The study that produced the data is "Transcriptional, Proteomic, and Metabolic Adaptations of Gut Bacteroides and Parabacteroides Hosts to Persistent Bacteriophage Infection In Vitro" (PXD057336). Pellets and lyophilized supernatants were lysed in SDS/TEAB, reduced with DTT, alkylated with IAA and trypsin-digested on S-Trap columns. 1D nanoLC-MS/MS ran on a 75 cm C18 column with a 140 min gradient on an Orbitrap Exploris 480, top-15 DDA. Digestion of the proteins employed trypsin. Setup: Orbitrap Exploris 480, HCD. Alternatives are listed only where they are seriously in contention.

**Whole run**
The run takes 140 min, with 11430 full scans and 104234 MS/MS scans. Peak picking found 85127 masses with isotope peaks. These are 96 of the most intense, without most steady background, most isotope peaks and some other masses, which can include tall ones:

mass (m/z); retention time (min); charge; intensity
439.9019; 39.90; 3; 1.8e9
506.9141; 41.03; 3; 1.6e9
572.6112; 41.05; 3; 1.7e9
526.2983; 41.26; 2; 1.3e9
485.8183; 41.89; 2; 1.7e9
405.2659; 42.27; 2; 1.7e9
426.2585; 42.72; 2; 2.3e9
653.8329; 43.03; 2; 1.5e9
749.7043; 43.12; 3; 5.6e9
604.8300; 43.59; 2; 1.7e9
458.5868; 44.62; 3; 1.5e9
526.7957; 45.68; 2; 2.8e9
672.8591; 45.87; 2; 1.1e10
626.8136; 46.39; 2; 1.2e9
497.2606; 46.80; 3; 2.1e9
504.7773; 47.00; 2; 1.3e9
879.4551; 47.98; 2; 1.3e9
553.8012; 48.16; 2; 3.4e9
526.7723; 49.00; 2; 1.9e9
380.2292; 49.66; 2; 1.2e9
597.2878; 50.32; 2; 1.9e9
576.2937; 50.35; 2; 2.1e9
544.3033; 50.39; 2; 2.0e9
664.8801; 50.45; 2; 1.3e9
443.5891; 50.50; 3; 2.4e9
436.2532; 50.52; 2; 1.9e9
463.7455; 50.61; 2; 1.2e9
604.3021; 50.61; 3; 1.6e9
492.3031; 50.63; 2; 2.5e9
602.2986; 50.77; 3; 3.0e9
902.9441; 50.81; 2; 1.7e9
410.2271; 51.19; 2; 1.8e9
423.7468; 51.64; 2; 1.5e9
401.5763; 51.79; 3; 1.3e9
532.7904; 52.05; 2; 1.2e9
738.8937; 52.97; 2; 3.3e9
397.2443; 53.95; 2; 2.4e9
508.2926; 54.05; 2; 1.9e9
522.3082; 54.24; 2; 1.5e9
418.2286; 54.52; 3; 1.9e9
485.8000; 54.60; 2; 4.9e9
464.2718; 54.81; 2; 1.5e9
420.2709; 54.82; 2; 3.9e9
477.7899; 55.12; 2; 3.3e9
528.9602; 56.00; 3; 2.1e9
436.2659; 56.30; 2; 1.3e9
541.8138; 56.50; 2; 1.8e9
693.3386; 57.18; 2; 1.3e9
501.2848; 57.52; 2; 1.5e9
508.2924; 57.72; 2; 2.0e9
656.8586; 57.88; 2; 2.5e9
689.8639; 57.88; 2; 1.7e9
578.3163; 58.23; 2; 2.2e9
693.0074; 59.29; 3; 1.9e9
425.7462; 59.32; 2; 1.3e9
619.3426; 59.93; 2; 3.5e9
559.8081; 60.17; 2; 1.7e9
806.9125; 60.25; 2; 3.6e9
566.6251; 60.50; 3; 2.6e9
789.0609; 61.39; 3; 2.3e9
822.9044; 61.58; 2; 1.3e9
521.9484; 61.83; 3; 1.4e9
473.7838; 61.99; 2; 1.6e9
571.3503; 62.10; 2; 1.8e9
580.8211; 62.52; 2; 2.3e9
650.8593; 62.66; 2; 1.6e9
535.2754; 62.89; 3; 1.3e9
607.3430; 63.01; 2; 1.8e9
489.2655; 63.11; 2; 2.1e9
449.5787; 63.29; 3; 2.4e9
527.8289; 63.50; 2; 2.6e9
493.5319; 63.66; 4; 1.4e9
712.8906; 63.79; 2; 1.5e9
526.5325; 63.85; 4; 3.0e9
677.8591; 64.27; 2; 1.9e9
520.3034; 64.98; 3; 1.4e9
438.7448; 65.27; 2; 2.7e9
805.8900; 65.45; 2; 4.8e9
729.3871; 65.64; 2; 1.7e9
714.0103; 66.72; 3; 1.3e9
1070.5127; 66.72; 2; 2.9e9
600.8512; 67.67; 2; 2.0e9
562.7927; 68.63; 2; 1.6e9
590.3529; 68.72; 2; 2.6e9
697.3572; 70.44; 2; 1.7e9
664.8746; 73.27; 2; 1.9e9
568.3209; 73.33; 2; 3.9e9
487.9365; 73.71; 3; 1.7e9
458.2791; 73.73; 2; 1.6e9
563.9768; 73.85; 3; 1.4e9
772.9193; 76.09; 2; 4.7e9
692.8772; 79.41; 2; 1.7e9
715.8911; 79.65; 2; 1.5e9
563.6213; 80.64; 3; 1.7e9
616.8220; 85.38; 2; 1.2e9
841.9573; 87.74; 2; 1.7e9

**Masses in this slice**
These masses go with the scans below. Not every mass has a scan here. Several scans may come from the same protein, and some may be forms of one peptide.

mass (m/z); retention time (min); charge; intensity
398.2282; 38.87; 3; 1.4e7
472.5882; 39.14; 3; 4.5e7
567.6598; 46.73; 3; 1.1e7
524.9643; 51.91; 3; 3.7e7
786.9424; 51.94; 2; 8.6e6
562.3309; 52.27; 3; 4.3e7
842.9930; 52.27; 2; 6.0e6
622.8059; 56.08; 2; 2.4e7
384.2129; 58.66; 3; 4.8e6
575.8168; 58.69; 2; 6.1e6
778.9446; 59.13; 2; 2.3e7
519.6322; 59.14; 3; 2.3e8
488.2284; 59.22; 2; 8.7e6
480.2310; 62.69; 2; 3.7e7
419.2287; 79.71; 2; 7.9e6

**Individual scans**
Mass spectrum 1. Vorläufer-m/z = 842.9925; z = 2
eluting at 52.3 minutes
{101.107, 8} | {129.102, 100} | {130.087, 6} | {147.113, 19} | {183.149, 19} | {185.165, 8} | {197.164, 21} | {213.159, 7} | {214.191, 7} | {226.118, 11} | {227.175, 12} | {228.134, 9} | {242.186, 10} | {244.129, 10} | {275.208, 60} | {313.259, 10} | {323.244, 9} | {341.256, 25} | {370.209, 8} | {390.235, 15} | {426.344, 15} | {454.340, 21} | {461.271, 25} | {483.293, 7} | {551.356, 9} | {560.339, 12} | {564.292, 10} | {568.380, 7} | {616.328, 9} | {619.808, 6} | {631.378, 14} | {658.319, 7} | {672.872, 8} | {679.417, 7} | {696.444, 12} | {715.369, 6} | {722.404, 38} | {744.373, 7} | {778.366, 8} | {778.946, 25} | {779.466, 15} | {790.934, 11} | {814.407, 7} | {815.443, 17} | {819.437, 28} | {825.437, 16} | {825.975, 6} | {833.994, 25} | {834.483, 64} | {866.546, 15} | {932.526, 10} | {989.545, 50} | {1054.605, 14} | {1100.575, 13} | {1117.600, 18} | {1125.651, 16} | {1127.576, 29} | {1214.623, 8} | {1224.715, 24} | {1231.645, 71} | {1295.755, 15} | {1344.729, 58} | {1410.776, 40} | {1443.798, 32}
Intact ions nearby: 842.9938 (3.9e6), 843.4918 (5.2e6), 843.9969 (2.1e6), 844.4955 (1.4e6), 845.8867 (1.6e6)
Matches: {"KIVINQGLGMAVADKK": 0.99}
Source protein: Large ribosomal subunit protein uL5 (rplE, A0A3E4IQH6, Bacteroides intestinalis)
Marked peaks: 147.113 y1 +K | 275.208 y2 +K | 390.235 y3 +D | 461.271 y4 +A | 560.339 y5 +V | 631.378 y6 +A | 819.437 y8 +GM | 932.526 y9 +L | 989.545 y10 +G | 1117.600 y11 +Q | 1231.645 y12 +N | 616.328 y12^2+ | 1344.729 y13 +I | 672.872 y13^2+ | 1443.798 y14 +V | 722.404 y14^2+ | 778.946 y15^2+ +I | 242.186 b2 +KI | 341.256 b3 +V | 454.340 b4 +I | 568.380 b5 +N | 696.444 b6 +Q | 866.546 b8 +GL | 1054.605 b10 +GM | 1125.651 b11 +A | 1224.715 b12 +V | 1295.755 b13 +A | 1410.776 b14 +D | 129.102 y1-H2O | 130.087 y1-NH3 | 1100.575 y11-NH3 | 1214.623 y12-NH3 | 323.244 b3-H2O | 551.356 b5-NH3 | 679.417 b6-NH3 | 101.107 a1 | 214.191 a2 | 313.259 a3 | 426.344 a4 | 833.994 parent-H2O^2+ | 834.483 parent-NH3^2+ | 185.165 int IV-CO | 213.159 int IV | 228.134 int IN | 244.129 int DK

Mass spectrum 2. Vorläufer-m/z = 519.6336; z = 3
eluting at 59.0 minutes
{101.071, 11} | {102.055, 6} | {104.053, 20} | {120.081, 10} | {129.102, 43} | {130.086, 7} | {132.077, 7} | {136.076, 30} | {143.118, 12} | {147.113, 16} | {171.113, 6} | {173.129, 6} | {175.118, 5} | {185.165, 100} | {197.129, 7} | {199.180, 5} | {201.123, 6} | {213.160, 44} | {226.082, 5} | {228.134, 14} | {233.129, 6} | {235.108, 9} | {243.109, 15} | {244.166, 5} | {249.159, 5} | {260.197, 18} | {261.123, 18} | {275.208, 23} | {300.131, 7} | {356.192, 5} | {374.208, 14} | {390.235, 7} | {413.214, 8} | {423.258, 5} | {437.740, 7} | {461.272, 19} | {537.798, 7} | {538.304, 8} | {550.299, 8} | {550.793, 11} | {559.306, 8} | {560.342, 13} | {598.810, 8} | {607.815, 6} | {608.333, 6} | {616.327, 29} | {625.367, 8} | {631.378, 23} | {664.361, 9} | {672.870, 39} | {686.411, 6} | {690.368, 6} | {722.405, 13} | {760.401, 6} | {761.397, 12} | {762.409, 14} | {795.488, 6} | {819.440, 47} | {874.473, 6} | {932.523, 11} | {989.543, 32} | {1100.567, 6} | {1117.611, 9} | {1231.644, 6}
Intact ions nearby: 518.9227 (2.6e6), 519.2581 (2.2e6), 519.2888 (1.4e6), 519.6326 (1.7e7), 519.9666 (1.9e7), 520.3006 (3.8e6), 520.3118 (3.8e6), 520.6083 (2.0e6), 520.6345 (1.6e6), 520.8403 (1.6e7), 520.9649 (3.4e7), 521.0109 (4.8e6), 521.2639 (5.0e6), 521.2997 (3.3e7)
Compared with scan 1, this peptide measures about 128.09 Da lighter. The peaks in common include scan 1's y8, y9, y10, y11, y12, y12^2+, y13^2+ and y14^2+. Shifted by that mass: that scan's b3 to 213.160 (b2 here).
Matches: {"IVINQGLGMAVADKK": 0.99}
Source protein: Large ribosomal subunit protein uL5 (rplE, A0A3E4IQH6, Bacteroides intestinalis)
Marked peaks: 147.113 y1 +K | 275.208 y2 +K | 390.235 y3 +D | 461.272 y4 +A | 560.342 y5 +V | 631.378 y6 +A | 819.440 y8 +GM | 932.523 y9 +L | 989.543 y10 +G | 1117.611 y11 +Q | 559.306 y11^2+ | 1231.644 y12 +N | 616.327 y12^2+ | 672.870 y13^2+ +I | 722.405 y14^2+ +V | 213.160 b2 +IV | 625.367 b6 | 129.102 y1-H2O | 130.086 y1-NH3 | 1100.567 y11-NH3 | 550.299 y11-H2O^2+ | 550.793 y11-NH3^2+ | 607.815 y12-NH3^2+ | 664.361 y13-NH3^2+ | 423.258 b4-NH3 | 185.165 a2 | 143.118 int GL-CO | 171.113 int GL | 228.134 int IN | 243.109 int NQ | 300.131 int NQG | 356.192 int INQ | 413.214 int INQG | 101.071 immonium Q | 104.053 immonium M

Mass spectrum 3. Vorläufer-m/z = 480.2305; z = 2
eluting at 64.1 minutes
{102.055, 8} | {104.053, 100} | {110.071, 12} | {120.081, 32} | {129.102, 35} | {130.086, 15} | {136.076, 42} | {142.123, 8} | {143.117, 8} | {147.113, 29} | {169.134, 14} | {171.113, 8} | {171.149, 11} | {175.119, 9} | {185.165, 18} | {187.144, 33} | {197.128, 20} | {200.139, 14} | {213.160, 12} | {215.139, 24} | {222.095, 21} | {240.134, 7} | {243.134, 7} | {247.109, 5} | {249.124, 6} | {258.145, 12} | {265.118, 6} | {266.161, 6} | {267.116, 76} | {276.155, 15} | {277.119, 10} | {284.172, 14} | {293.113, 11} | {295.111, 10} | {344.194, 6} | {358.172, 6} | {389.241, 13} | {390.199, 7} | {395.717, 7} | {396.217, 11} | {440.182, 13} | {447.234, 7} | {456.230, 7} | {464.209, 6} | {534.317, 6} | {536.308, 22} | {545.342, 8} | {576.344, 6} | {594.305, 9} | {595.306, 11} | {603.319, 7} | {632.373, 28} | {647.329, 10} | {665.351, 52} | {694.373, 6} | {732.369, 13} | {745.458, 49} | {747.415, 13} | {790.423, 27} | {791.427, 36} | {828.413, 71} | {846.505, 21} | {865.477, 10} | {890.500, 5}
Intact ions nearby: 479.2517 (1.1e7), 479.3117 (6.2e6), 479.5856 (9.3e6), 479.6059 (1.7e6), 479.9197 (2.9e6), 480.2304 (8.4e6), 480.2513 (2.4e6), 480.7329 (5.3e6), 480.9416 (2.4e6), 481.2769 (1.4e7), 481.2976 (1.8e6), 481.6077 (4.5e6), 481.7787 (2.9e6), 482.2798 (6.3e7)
Matches: {"MYEFLEK": 0.99}
Source protein: Large ribosomal subunit protein uL5 (rplE, A0A3E4IQH6, Bacteroides intestinalis)
Marked peaks: 147.113 y1 +K | 276.155 y2 +E | 389.241 y3 +L | 536.308 y4 +F | 665.351 y5 +E | 828.413 y6 +Y | 295.111 b2 +MY | 129.102 y1-H2O | 130.086 y1-NH3 | 258.145 y2-H2O | 267.116 a2 | 215.139 int LE-CO | 243.134 int LE | 249.124 int EF-CO | 265.118 int YE-CO | 277.119 int EF | 293.113 int YE | 390.199 int EFL | 440.182 int YEF | 102.055 immonium E | 104.053 immonium M | 120.081 immonium F | 136.076 immonium Y

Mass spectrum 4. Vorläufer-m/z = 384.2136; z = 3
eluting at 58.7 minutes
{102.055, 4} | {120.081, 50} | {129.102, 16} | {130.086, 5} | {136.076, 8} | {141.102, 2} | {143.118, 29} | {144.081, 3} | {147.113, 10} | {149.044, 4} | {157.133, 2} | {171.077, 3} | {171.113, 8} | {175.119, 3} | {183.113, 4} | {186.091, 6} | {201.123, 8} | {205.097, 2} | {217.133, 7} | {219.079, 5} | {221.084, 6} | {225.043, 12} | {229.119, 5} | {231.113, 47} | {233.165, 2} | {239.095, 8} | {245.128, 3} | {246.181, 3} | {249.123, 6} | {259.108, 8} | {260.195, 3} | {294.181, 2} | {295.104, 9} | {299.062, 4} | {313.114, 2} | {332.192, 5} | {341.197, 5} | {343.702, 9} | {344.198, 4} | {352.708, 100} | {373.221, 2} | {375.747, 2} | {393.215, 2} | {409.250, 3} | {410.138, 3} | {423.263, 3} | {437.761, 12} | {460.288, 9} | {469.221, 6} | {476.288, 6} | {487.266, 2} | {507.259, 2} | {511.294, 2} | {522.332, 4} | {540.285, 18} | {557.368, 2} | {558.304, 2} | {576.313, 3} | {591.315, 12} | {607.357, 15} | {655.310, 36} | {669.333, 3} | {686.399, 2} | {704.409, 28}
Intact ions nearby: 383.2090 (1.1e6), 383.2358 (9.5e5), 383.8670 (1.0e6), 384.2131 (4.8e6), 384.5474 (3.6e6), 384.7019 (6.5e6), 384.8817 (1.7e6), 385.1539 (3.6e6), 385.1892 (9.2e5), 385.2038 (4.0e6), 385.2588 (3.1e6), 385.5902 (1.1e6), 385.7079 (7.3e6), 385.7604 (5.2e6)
Matches: {"EFGLPFKNAK": 0.99}
Source protein: Large ribosomal subunit protein uL5 (rplE, A0A3E4IQH6, Bacteroides intestinalis)
Marked peaks: 147.113 y1 +K | 332.192 y3 +NA | 460.288 y4 +K | 607.357 y5 +F | 704.409 y6 +P | 352.708 y6^2+ | 409.250 y7^2+ +L | 437.761 y8^2+ +G | 511.294 y9^2+ +F | 341.197 y9^3+ | 129.102 y1-H2O | 130.086 y1-NH3 | 201.123 y2-NH3 | 344.198 y6-NH3^2+ | 259.108 b2-H2O | 102.055 a1 | 249.123 a2 | 143.118 int GL-CO | 171.113 int GL | 205.097 int FG | 217.133 int PF-CO | 245.128 int PF | 373.221 int PFK | 487.266 int PFKN | 558.304 int PFKNA | 120.081 immonium F

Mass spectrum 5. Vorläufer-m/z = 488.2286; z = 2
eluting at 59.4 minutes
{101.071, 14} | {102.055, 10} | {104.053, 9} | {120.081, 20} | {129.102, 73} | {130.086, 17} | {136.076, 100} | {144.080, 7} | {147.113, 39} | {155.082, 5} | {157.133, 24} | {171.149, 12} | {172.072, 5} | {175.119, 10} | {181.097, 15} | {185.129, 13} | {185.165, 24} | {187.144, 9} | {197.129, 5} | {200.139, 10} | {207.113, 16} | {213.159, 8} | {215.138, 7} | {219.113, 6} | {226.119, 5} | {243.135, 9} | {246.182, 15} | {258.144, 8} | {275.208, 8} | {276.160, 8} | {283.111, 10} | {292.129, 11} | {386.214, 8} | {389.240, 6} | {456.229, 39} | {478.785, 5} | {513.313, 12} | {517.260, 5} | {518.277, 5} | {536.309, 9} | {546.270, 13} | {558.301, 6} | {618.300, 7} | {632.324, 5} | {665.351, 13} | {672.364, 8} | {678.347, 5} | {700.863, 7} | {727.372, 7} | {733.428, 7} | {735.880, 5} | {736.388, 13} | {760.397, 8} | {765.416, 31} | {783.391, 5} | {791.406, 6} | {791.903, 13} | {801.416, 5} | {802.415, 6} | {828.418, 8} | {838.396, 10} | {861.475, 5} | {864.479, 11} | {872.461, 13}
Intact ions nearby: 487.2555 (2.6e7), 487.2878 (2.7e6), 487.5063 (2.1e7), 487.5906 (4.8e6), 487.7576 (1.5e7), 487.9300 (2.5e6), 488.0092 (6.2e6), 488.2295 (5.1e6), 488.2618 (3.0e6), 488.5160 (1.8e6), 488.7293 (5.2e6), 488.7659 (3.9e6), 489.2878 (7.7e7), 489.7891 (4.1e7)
Compared with scan 3, the neutral mass is about 16.00 Da heavier. Recurring here: scan 3's y1, y2, y3, y4, y5 and y6.
Matches: {"M[Oxidation]YEFLEK": 0.99}
Source protein: Large ribosomal subunit protein uL5 (rplE, A0A3E4IQH6, Bacteroides intestinalis)
Marked peaks: 147.113 y1 +K | 276.160 y2 +E | 389.240 y3 +L | 536.309 y4 +F | 665.351 y5 +E | 828.418 y6 +Y | 129.102 y1-H2O | 130.086 y1-NH3 | 258.144 y2-H2O | 283.111 a2 | 456.229 parent-CH4SO^2+ | 102.055 immonium E | 104.053 immonium M | 120.081 immonium F | 136.076 immonium Y

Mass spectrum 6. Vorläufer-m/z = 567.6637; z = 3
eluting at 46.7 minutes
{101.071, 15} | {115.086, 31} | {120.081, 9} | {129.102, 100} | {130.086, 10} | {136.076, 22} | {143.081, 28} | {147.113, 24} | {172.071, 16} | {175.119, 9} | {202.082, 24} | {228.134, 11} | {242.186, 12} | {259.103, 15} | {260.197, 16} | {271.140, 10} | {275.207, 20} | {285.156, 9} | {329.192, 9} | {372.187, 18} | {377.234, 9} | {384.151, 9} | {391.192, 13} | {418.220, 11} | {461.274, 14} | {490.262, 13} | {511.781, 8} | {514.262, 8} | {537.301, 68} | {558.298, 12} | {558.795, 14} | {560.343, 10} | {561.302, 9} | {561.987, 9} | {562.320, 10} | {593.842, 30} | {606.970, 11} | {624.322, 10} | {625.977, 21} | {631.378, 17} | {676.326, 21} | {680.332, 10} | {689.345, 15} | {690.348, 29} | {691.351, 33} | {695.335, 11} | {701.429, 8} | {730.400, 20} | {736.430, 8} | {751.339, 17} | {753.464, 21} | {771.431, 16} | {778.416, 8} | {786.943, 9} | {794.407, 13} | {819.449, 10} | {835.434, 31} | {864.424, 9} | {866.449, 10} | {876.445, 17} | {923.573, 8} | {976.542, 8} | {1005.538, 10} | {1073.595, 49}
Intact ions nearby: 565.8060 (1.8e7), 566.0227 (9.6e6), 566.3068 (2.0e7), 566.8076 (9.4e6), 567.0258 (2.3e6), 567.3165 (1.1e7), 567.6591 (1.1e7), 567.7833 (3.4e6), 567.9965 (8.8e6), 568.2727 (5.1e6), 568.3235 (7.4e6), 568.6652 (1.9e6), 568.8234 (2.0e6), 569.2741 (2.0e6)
Compared with scan 1, this peptide measures about 16.00 Da heavier. Recurring here: scan 1's b2, y1, y2, y4, y5 and y6. Moved by the same mass, divided by the ion's charge: that scan's y8 to 835.434, y10 to 1005.538, y12^2+ to 624.322, y14^2+ to 730.400, y15^2+ to 786.943.
Matches: {"KIVINQGLGM[Oxidation]AVADKK": 0.99}
Source protein: Large ribosomal subunit protein uL5 (rplE, A0A3E4IQH6, Bacteroides intestinalis)
Marked peaks: 147.113 y1 +K | 275.207 y2 +K | 461.274 y4 +AD | 560.343 y5 +V | 631.378 y6 +A | 778.416 y7 +M[Oxidation] | 835.434 y8 +G | 418.220 y8^2+ | 1005.538 y10 +GL | 624.322 y12^2+ +NQ | 730.400 y14^2+ +VI | 786.943 y15^2+ +I | 242.186 b2 +KI | 753.464 b7 | 377.234 b7^2+ | 923.573 b9 +LG | 129.102 y1-H2O | 130.086 y1-NH3 | 771.431 y8-CH4SO | 558.298 y11-H2O^2+ | 558.795 y11-NH3^2+ | 736.430 b7-NH3 | 562.320 b11-H2O^2+ | 561.987 parent-NH3^3+ | 228.134 int GLG | 101.071 immonium Q
Probable co-eluting peptide: AASGNIIPSSTGAAKAVGK, 3+, precursor 567.32. Ions: 143.081 b2 | 514.262 b6 | 701.429 y8 | 976.542 y11 | 1073.595 y12

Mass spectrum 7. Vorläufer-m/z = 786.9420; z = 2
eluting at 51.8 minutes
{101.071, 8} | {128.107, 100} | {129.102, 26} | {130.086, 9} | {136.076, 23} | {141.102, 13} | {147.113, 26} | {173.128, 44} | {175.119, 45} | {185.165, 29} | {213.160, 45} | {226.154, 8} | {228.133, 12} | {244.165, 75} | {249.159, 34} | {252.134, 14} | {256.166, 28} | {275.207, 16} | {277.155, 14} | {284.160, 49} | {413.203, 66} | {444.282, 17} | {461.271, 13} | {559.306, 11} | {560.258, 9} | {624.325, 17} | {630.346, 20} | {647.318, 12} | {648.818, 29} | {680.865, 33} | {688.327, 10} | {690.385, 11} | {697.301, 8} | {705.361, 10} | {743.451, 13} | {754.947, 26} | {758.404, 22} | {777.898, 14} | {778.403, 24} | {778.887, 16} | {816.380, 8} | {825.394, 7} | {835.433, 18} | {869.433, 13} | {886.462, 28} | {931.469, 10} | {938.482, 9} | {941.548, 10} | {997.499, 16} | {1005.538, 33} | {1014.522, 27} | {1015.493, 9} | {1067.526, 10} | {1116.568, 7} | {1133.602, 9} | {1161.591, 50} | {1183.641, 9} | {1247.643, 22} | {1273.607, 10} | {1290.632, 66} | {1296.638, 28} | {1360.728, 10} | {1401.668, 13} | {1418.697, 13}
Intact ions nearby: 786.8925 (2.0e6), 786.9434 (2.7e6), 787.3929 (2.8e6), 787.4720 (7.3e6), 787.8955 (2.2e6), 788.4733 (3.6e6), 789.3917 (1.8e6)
Relative to scan 2, this peptide measures about 15.99 Da heavier. Shared peaks include scan 2's b2, y1, y2 and y4. Moved by the same mass, divided by the ion's charge: that scan's y8 to 835.433, y10 to 1005.538, y11 to 1133.602, y12 to 1247.643, y12^2+ to 624.325.
Matches: {"IVINQGLGM[Oxidation]AVADKK": 0.99}
Source protein: Large ribosomal subunit protein uL5 (rplE, A0A3E4IQH6, Bacteroides intestinalis)
Marked peaks: 147.113 y1 +K | 275.207 y2 +K | 461.271 y4 +AD | 835.433 y8 | 1005.538 y10 +GL | 1133.602 y11 +Q | 1247.643 y12 +N | 624.325 y12^2+ | 1360.728 y13 +I | 680.865 y13^2+ | 213.160 b2 +IV | 1183.641 b12 | 129.102 y1-H2O | 130.086 y1-NH3 | 1116.568 y11-NH3 | 185.165 a2 | 754.947 parent-CH4SO^2+ | 228.133 int GLG | 101.071 immonium Q
Probable co-eluting peptide: YITQELKEYEEK, 2+, precursor 786.89. Ions: 277.155 b2 | 697.301 y5 | 825.394 y6 | 938.482 y7 | 1067.526 y8 | 1296.638 y10

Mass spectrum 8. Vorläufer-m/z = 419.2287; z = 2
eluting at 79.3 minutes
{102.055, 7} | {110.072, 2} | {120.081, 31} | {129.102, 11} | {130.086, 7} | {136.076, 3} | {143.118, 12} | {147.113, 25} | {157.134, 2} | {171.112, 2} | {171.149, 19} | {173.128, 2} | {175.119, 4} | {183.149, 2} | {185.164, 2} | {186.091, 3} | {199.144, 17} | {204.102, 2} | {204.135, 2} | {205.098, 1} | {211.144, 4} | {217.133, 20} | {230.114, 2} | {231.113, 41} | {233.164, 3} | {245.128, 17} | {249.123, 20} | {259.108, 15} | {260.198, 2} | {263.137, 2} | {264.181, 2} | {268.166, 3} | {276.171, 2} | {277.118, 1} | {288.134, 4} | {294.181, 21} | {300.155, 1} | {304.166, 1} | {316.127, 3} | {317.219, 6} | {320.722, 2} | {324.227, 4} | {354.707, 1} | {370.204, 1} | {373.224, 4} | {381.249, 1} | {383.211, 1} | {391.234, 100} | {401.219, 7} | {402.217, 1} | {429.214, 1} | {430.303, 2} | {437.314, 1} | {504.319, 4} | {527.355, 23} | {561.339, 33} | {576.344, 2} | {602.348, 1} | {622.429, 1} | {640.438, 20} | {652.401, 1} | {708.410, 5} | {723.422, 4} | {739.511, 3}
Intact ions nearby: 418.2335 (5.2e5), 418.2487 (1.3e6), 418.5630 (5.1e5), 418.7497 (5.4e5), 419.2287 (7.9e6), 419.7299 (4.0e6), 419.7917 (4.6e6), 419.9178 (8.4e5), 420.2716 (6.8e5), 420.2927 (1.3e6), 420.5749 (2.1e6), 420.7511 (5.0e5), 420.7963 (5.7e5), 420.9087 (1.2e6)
Against scan 4, this peptide measures about 313.18 Da lighter. Recurring here: scan 4's y1. Shifted by that mass, divided by the ion's charge: that scan's y5 to 294.181 (y2 here), y6 to 391.234 (y3 here), y9^2+ to 354.707 (y6^2+ here).
Matches: {"EFGLPFK": 0.99}
Source protein: Large ribosomal subunit protein uL5 (rplE, A0A3E4IQH6, Bacteroides intestinalis)
Marked peaks: 147.113 y1 +K | 294.181 y2 +F | 391.234 y3 +P | 504.319 y4 +L | 561.339 y5 +G | 708.410 y6 +F | 354.707 y6^2+ | 277.118 b2 +EF | 129.102 y1-H2O | 130.086 y1-NH3 | 276.171 y2-H2O | 373.224 y3-H2O | 259.108 b2-H2O | 316.127 b3-H2O | 429.214 b4-H2O | 102.055 a1 | 249.123 a2 | 143.118 int GL-CO | 171.112 int GL | 183.149 int LP-CO | 205.098 int FG | 211.144 int LP | 217.133 int PF-CO | 245.128 int PF | 268.166 int GLP | 120.081 immonium F
Probable co-eluting peptide: VVIPLLGK, 2+, precursor 419.79. Ions: 199.144 b2 | 204.135 y2 | 317.219 y3 | 430.303 y4 | 527.355 y5 | 640.438 y6 | 739.511 y7

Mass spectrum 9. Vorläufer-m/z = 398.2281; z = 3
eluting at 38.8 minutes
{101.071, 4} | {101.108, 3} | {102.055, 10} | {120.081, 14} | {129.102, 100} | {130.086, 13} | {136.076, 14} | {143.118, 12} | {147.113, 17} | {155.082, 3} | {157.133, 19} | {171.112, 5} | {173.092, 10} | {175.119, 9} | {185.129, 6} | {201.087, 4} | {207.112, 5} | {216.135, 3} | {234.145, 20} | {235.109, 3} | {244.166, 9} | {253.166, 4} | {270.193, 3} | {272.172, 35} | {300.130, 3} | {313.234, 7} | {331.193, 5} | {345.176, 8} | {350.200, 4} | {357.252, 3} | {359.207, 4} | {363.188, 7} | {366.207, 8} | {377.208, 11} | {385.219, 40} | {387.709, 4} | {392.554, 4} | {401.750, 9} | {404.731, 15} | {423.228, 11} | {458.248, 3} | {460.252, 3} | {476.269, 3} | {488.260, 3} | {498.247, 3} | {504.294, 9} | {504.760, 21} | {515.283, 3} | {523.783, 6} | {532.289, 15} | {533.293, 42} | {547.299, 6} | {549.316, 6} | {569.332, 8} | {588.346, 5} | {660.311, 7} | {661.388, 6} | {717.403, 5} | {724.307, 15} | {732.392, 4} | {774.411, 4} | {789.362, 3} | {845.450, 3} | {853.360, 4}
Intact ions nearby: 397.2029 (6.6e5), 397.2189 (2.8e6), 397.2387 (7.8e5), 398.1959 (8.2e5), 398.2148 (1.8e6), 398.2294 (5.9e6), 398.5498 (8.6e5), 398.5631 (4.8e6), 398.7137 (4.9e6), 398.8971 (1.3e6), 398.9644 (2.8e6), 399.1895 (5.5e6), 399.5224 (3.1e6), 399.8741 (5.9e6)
Matches: {"IRDFKGIESK": 0.99}
Source protein: Large ribosomal subunit protein uL5 (rplE, A0A3E4IQH6, Bacteroides intestinalis)
Marked peaks: 147.113 y1 +K | 234.145 y2 +S | 363.188 y3 +E | 476.269 y4 +I | 533.293 y5 +G | 661.388 y6 +K | 331.193 y6^2+ | 404.731 y7^2+ +F | 270.193 b2 +IR | 385.219 b3 +D | 532.289 b4 +F | 717.403 b6 +KG | 359.207 b6^2+ | 523.783 b9^2+ +IES | 129.102 y1-H2O | 130.086 y1-NH3 | 216.135 y2-H2O | 345.176 y3-H2O | 173.092 y3-H2O^2+ | 515.283 y5-H2O | 253.166 b2-NH3 | 350.200 b6-H2O^2+ | 504.294 a4 | 392.554 parent-NH3^3+ | 547.299 int RDFK | 101.108 immonium K | 102.055 immonium E | 120.081 immonium F
Probable co-eluting peptide: ALYAGEKVADR, 3+, precursor 398.22. Ions: 175.119 y1 | 185.129 b2 | 460.252 y4 | 588.346 y5 | 774.411 y7 | 845.450 y8

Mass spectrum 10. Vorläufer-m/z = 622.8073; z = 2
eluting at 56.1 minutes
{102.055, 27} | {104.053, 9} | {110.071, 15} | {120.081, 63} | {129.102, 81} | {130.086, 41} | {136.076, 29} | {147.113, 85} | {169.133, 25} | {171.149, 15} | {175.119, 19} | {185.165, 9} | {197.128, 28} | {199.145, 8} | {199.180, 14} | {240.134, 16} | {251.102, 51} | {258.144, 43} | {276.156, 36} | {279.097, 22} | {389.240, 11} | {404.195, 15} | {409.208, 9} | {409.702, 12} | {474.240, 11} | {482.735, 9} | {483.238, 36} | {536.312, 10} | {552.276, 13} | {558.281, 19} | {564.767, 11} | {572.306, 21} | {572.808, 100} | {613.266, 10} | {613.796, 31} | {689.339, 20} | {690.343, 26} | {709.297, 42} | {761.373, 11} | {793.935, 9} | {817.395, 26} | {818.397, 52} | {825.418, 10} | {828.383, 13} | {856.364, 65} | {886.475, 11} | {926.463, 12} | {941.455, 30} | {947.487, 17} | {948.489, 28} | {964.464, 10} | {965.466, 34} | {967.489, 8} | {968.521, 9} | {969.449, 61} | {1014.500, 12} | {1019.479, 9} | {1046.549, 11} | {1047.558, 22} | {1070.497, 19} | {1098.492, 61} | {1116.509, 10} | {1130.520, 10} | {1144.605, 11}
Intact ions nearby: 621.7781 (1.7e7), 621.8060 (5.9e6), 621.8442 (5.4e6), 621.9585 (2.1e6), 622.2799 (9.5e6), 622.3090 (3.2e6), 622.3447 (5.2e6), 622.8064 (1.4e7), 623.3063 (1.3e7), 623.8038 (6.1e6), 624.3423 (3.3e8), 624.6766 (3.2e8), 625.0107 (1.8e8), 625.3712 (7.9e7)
Relative to scan 3, the neutral mass is about 285.15 Da heavier. Recurring here: that scan's y1, y2, y3 and y4.
Matches: {"ERMYEFLEK": 0.60}
Source protein: Large ribosomal subunit protein uL5 (rplE, A0A3E4IQH6, Bacteroides intestinalis), if the peptide is right
Marked peaks: 147.113 y1 +K | 276.156 y2 +E | 389.240 y3 +L | 536.312 y4 +F | 558.281 y8^2+ | 709.297 b5 | 856.364 b6 +F | 969.449 b7 +L | 1098.492 b8 +E | 129.102 y1-H2O | 130.086 y1-NH3 | 258.144 y2-H2O | 102.055 a1 | 941.455 a7 | 1070.497 a8 | 613.796 parent-H2O^2+ | 104.053 immonium M | 120.081 immonium F | 136.076 immonium Y
Probable co-eluting peptide: DYFGAHTFER, 2+, precursor 621.78. Ions: 175.119 y1 | 279.097 b2 | 552.276 y4 | 689.339 y5 | 817.395 y7 | 964.464 y8

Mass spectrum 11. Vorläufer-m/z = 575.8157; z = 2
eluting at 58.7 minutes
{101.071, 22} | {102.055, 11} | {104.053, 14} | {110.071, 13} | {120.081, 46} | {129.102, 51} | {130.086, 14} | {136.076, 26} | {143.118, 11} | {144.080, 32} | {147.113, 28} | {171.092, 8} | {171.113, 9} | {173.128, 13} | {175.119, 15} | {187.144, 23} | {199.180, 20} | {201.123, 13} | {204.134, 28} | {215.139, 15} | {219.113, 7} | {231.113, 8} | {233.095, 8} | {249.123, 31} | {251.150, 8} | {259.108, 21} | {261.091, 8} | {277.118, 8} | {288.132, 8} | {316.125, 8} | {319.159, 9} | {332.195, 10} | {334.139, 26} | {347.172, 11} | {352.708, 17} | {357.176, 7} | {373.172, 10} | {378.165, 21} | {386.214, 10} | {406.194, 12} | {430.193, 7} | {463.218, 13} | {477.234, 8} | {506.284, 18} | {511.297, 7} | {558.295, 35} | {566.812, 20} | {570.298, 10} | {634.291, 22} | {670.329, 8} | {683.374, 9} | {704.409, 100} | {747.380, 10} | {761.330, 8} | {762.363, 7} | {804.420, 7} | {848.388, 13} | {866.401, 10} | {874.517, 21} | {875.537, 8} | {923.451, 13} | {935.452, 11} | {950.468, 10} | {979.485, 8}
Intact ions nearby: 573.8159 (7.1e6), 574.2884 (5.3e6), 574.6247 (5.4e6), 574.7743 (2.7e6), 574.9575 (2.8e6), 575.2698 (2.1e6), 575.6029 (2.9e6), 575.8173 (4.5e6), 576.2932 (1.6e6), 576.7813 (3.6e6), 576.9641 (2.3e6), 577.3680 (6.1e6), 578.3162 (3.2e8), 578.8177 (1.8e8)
Same neutral mass as scan 4, in a different charge state and at about the same time. Recurring here: scan 4's y1, y3, y6, y6^2+ and y9^2+.
Matches: {"EFGLPFKNAK": 0.99}
Source protein: Large ribosomal subunit protein uL5 (rplE, A0A3E4IQH6, Bacteroides intestinalis)
Marked peaks: 147.113 y1 +K | 332.195 y3 +NA | 704.409 y6 +PFK | 352.708 y6^2+ | 874.517 y8 +GL | 511.297 y9^2+ +F | 277.118 b2 +EF | 334.139 b3 +G | 129.102 y1-H2O | 130.086 y1-NH3 | 201.123 y2-NH3 | 259.108 b2-H2O | 316.125 b3-H2O | 102.055 a1 | 249.123 a2 | 566.812 parent-H2O^2+ | 120.081 immonium F

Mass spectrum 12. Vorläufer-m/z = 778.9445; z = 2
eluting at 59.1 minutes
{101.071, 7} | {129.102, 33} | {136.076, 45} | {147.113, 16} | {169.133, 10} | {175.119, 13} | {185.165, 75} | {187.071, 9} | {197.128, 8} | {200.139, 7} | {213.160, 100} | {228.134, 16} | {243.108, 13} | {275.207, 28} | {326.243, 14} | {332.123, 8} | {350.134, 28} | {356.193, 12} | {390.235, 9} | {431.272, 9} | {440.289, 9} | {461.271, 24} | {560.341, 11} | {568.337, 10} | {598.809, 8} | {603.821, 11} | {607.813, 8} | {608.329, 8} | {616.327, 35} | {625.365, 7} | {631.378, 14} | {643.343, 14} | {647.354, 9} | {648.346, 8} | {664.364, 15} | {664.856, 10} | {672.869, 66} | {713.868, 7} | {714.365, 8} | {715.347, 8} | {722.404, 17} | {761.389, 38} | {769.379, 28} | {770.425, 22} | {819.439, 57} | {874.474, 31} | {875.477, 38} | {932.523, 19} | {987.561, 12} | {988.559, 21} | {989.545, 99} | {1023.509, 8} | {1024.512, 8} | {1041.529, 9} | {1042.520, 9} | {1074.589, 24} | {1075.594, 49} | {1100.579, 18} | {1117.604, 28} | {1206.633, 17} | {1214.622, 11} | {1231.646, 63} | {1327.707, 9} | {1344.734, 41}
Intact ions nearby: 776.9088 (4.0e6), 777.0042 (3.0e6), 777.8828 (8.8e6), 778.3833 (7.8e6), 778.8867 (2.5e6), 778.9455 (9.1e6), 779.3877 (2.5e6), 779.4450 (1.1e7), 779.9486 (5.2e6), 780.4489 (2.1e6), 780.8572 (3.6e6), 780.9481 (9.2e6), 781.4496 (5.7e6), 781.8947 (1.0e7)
Same neutral mass as scan 2, at another charge and at about the same time. Shared peaks include scan 2's y8, y9, y10, y11, y12, y12^2+, y13^2+ and y14^2+.
Matches: {"IVINQGLGMAVADKK": 0.99}
Source protein: Large ribosomal subunit protein uL5 (rplE, A0A3E4IQH6, Bacteroides intestinalis)
Marked peaks: 147.113 y1 +K | 275.207 y2 +K | 390.235 y3 +D | 461.271 y4 +A | 560.341 y5 +V | 631.378 y6 +A | 819.439 y8 +GM | 932.523 y9 +L | 989.545 y10 +G | 1117.604 y11 +Q | 1231.646 y12 +N | 616.327 y12^2+ | 1344.734 y13 +I | 672.869 y13^2+ | 722.404 y14^2+ +V | 213.160 b2 +IV | 326.243 b3 +I | 440.289 b4 +N | 625.365 b6 +QG | 129.102 y1-H2O | 1100.579 y11-NH3 | 1214.622 y12-NH3 | 607.813 y12-NH3^2+ | 1327.707 y13-NH3 | 185.165 a2 | 770.425 parent-NH3^2+ | 200.139 int IN-CO | 228.134 int IN | 243.108 int NQ | 356.193 int INQ | 101.071 immonium Q
Probable co-eluting peptide: EGYMSLLNTDQKR, 2+, precursor 777.88. Ions: 175.119 y1 | 187.071 b2 | 350.134 b3 | 431.272 y3 | 761.389 y6 | 874.474 y7 | 987.561 y8 | 1074.589 y9

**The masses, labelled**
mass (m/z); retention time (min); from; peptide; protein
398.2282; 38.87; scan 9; IRDFKGIESK; rplE
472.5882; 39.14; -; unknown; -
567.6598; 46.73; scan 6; KIVINQGLGM[Oxidation]AVADKK; rplE
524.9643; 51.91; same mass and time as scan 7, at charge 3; IVINQGLGM[Oxidation]AVADKK; rplE
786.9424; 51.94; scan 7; IVINQGLGM[Oxidation]AVADKK; rplE
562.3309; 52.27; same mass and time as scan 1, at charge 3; KIVINQGLGMAVADKK; rplE
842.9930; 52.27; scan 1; KIVINQGLGMAVADKK; rplE
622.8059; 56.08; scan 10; ERMYEFLEK (uncertain); rplE, if the peptide is right
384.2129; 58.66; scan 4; EFGLPFKNAK; rplE
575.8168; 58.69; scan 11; EFGLPFKNAK; rplE
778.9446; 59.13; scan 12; IVINQGLGMAVADKK; rplE
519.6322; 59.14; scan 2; IVINQGLGMAVADKK; rplE
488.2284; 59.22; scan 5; M[Oxidation]YEFLEK; rplE
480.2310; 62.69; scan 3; MYEFLEK; rplE
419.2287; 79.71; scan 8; EFGLPFK; rplE

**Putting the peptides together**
- Scans 1, 2, 3, 4, 5, 6, 7, 8, 9, 11 and 12: 6 peptides of Large ribosomal subunit protein uL5 (rplE, A0A3E4IQH6, Bacteroides intestinalis). These scans cover residues 36-51, 99-105, 114-123 and 174-183 of its 185 residues. Scan 10 may belong here too.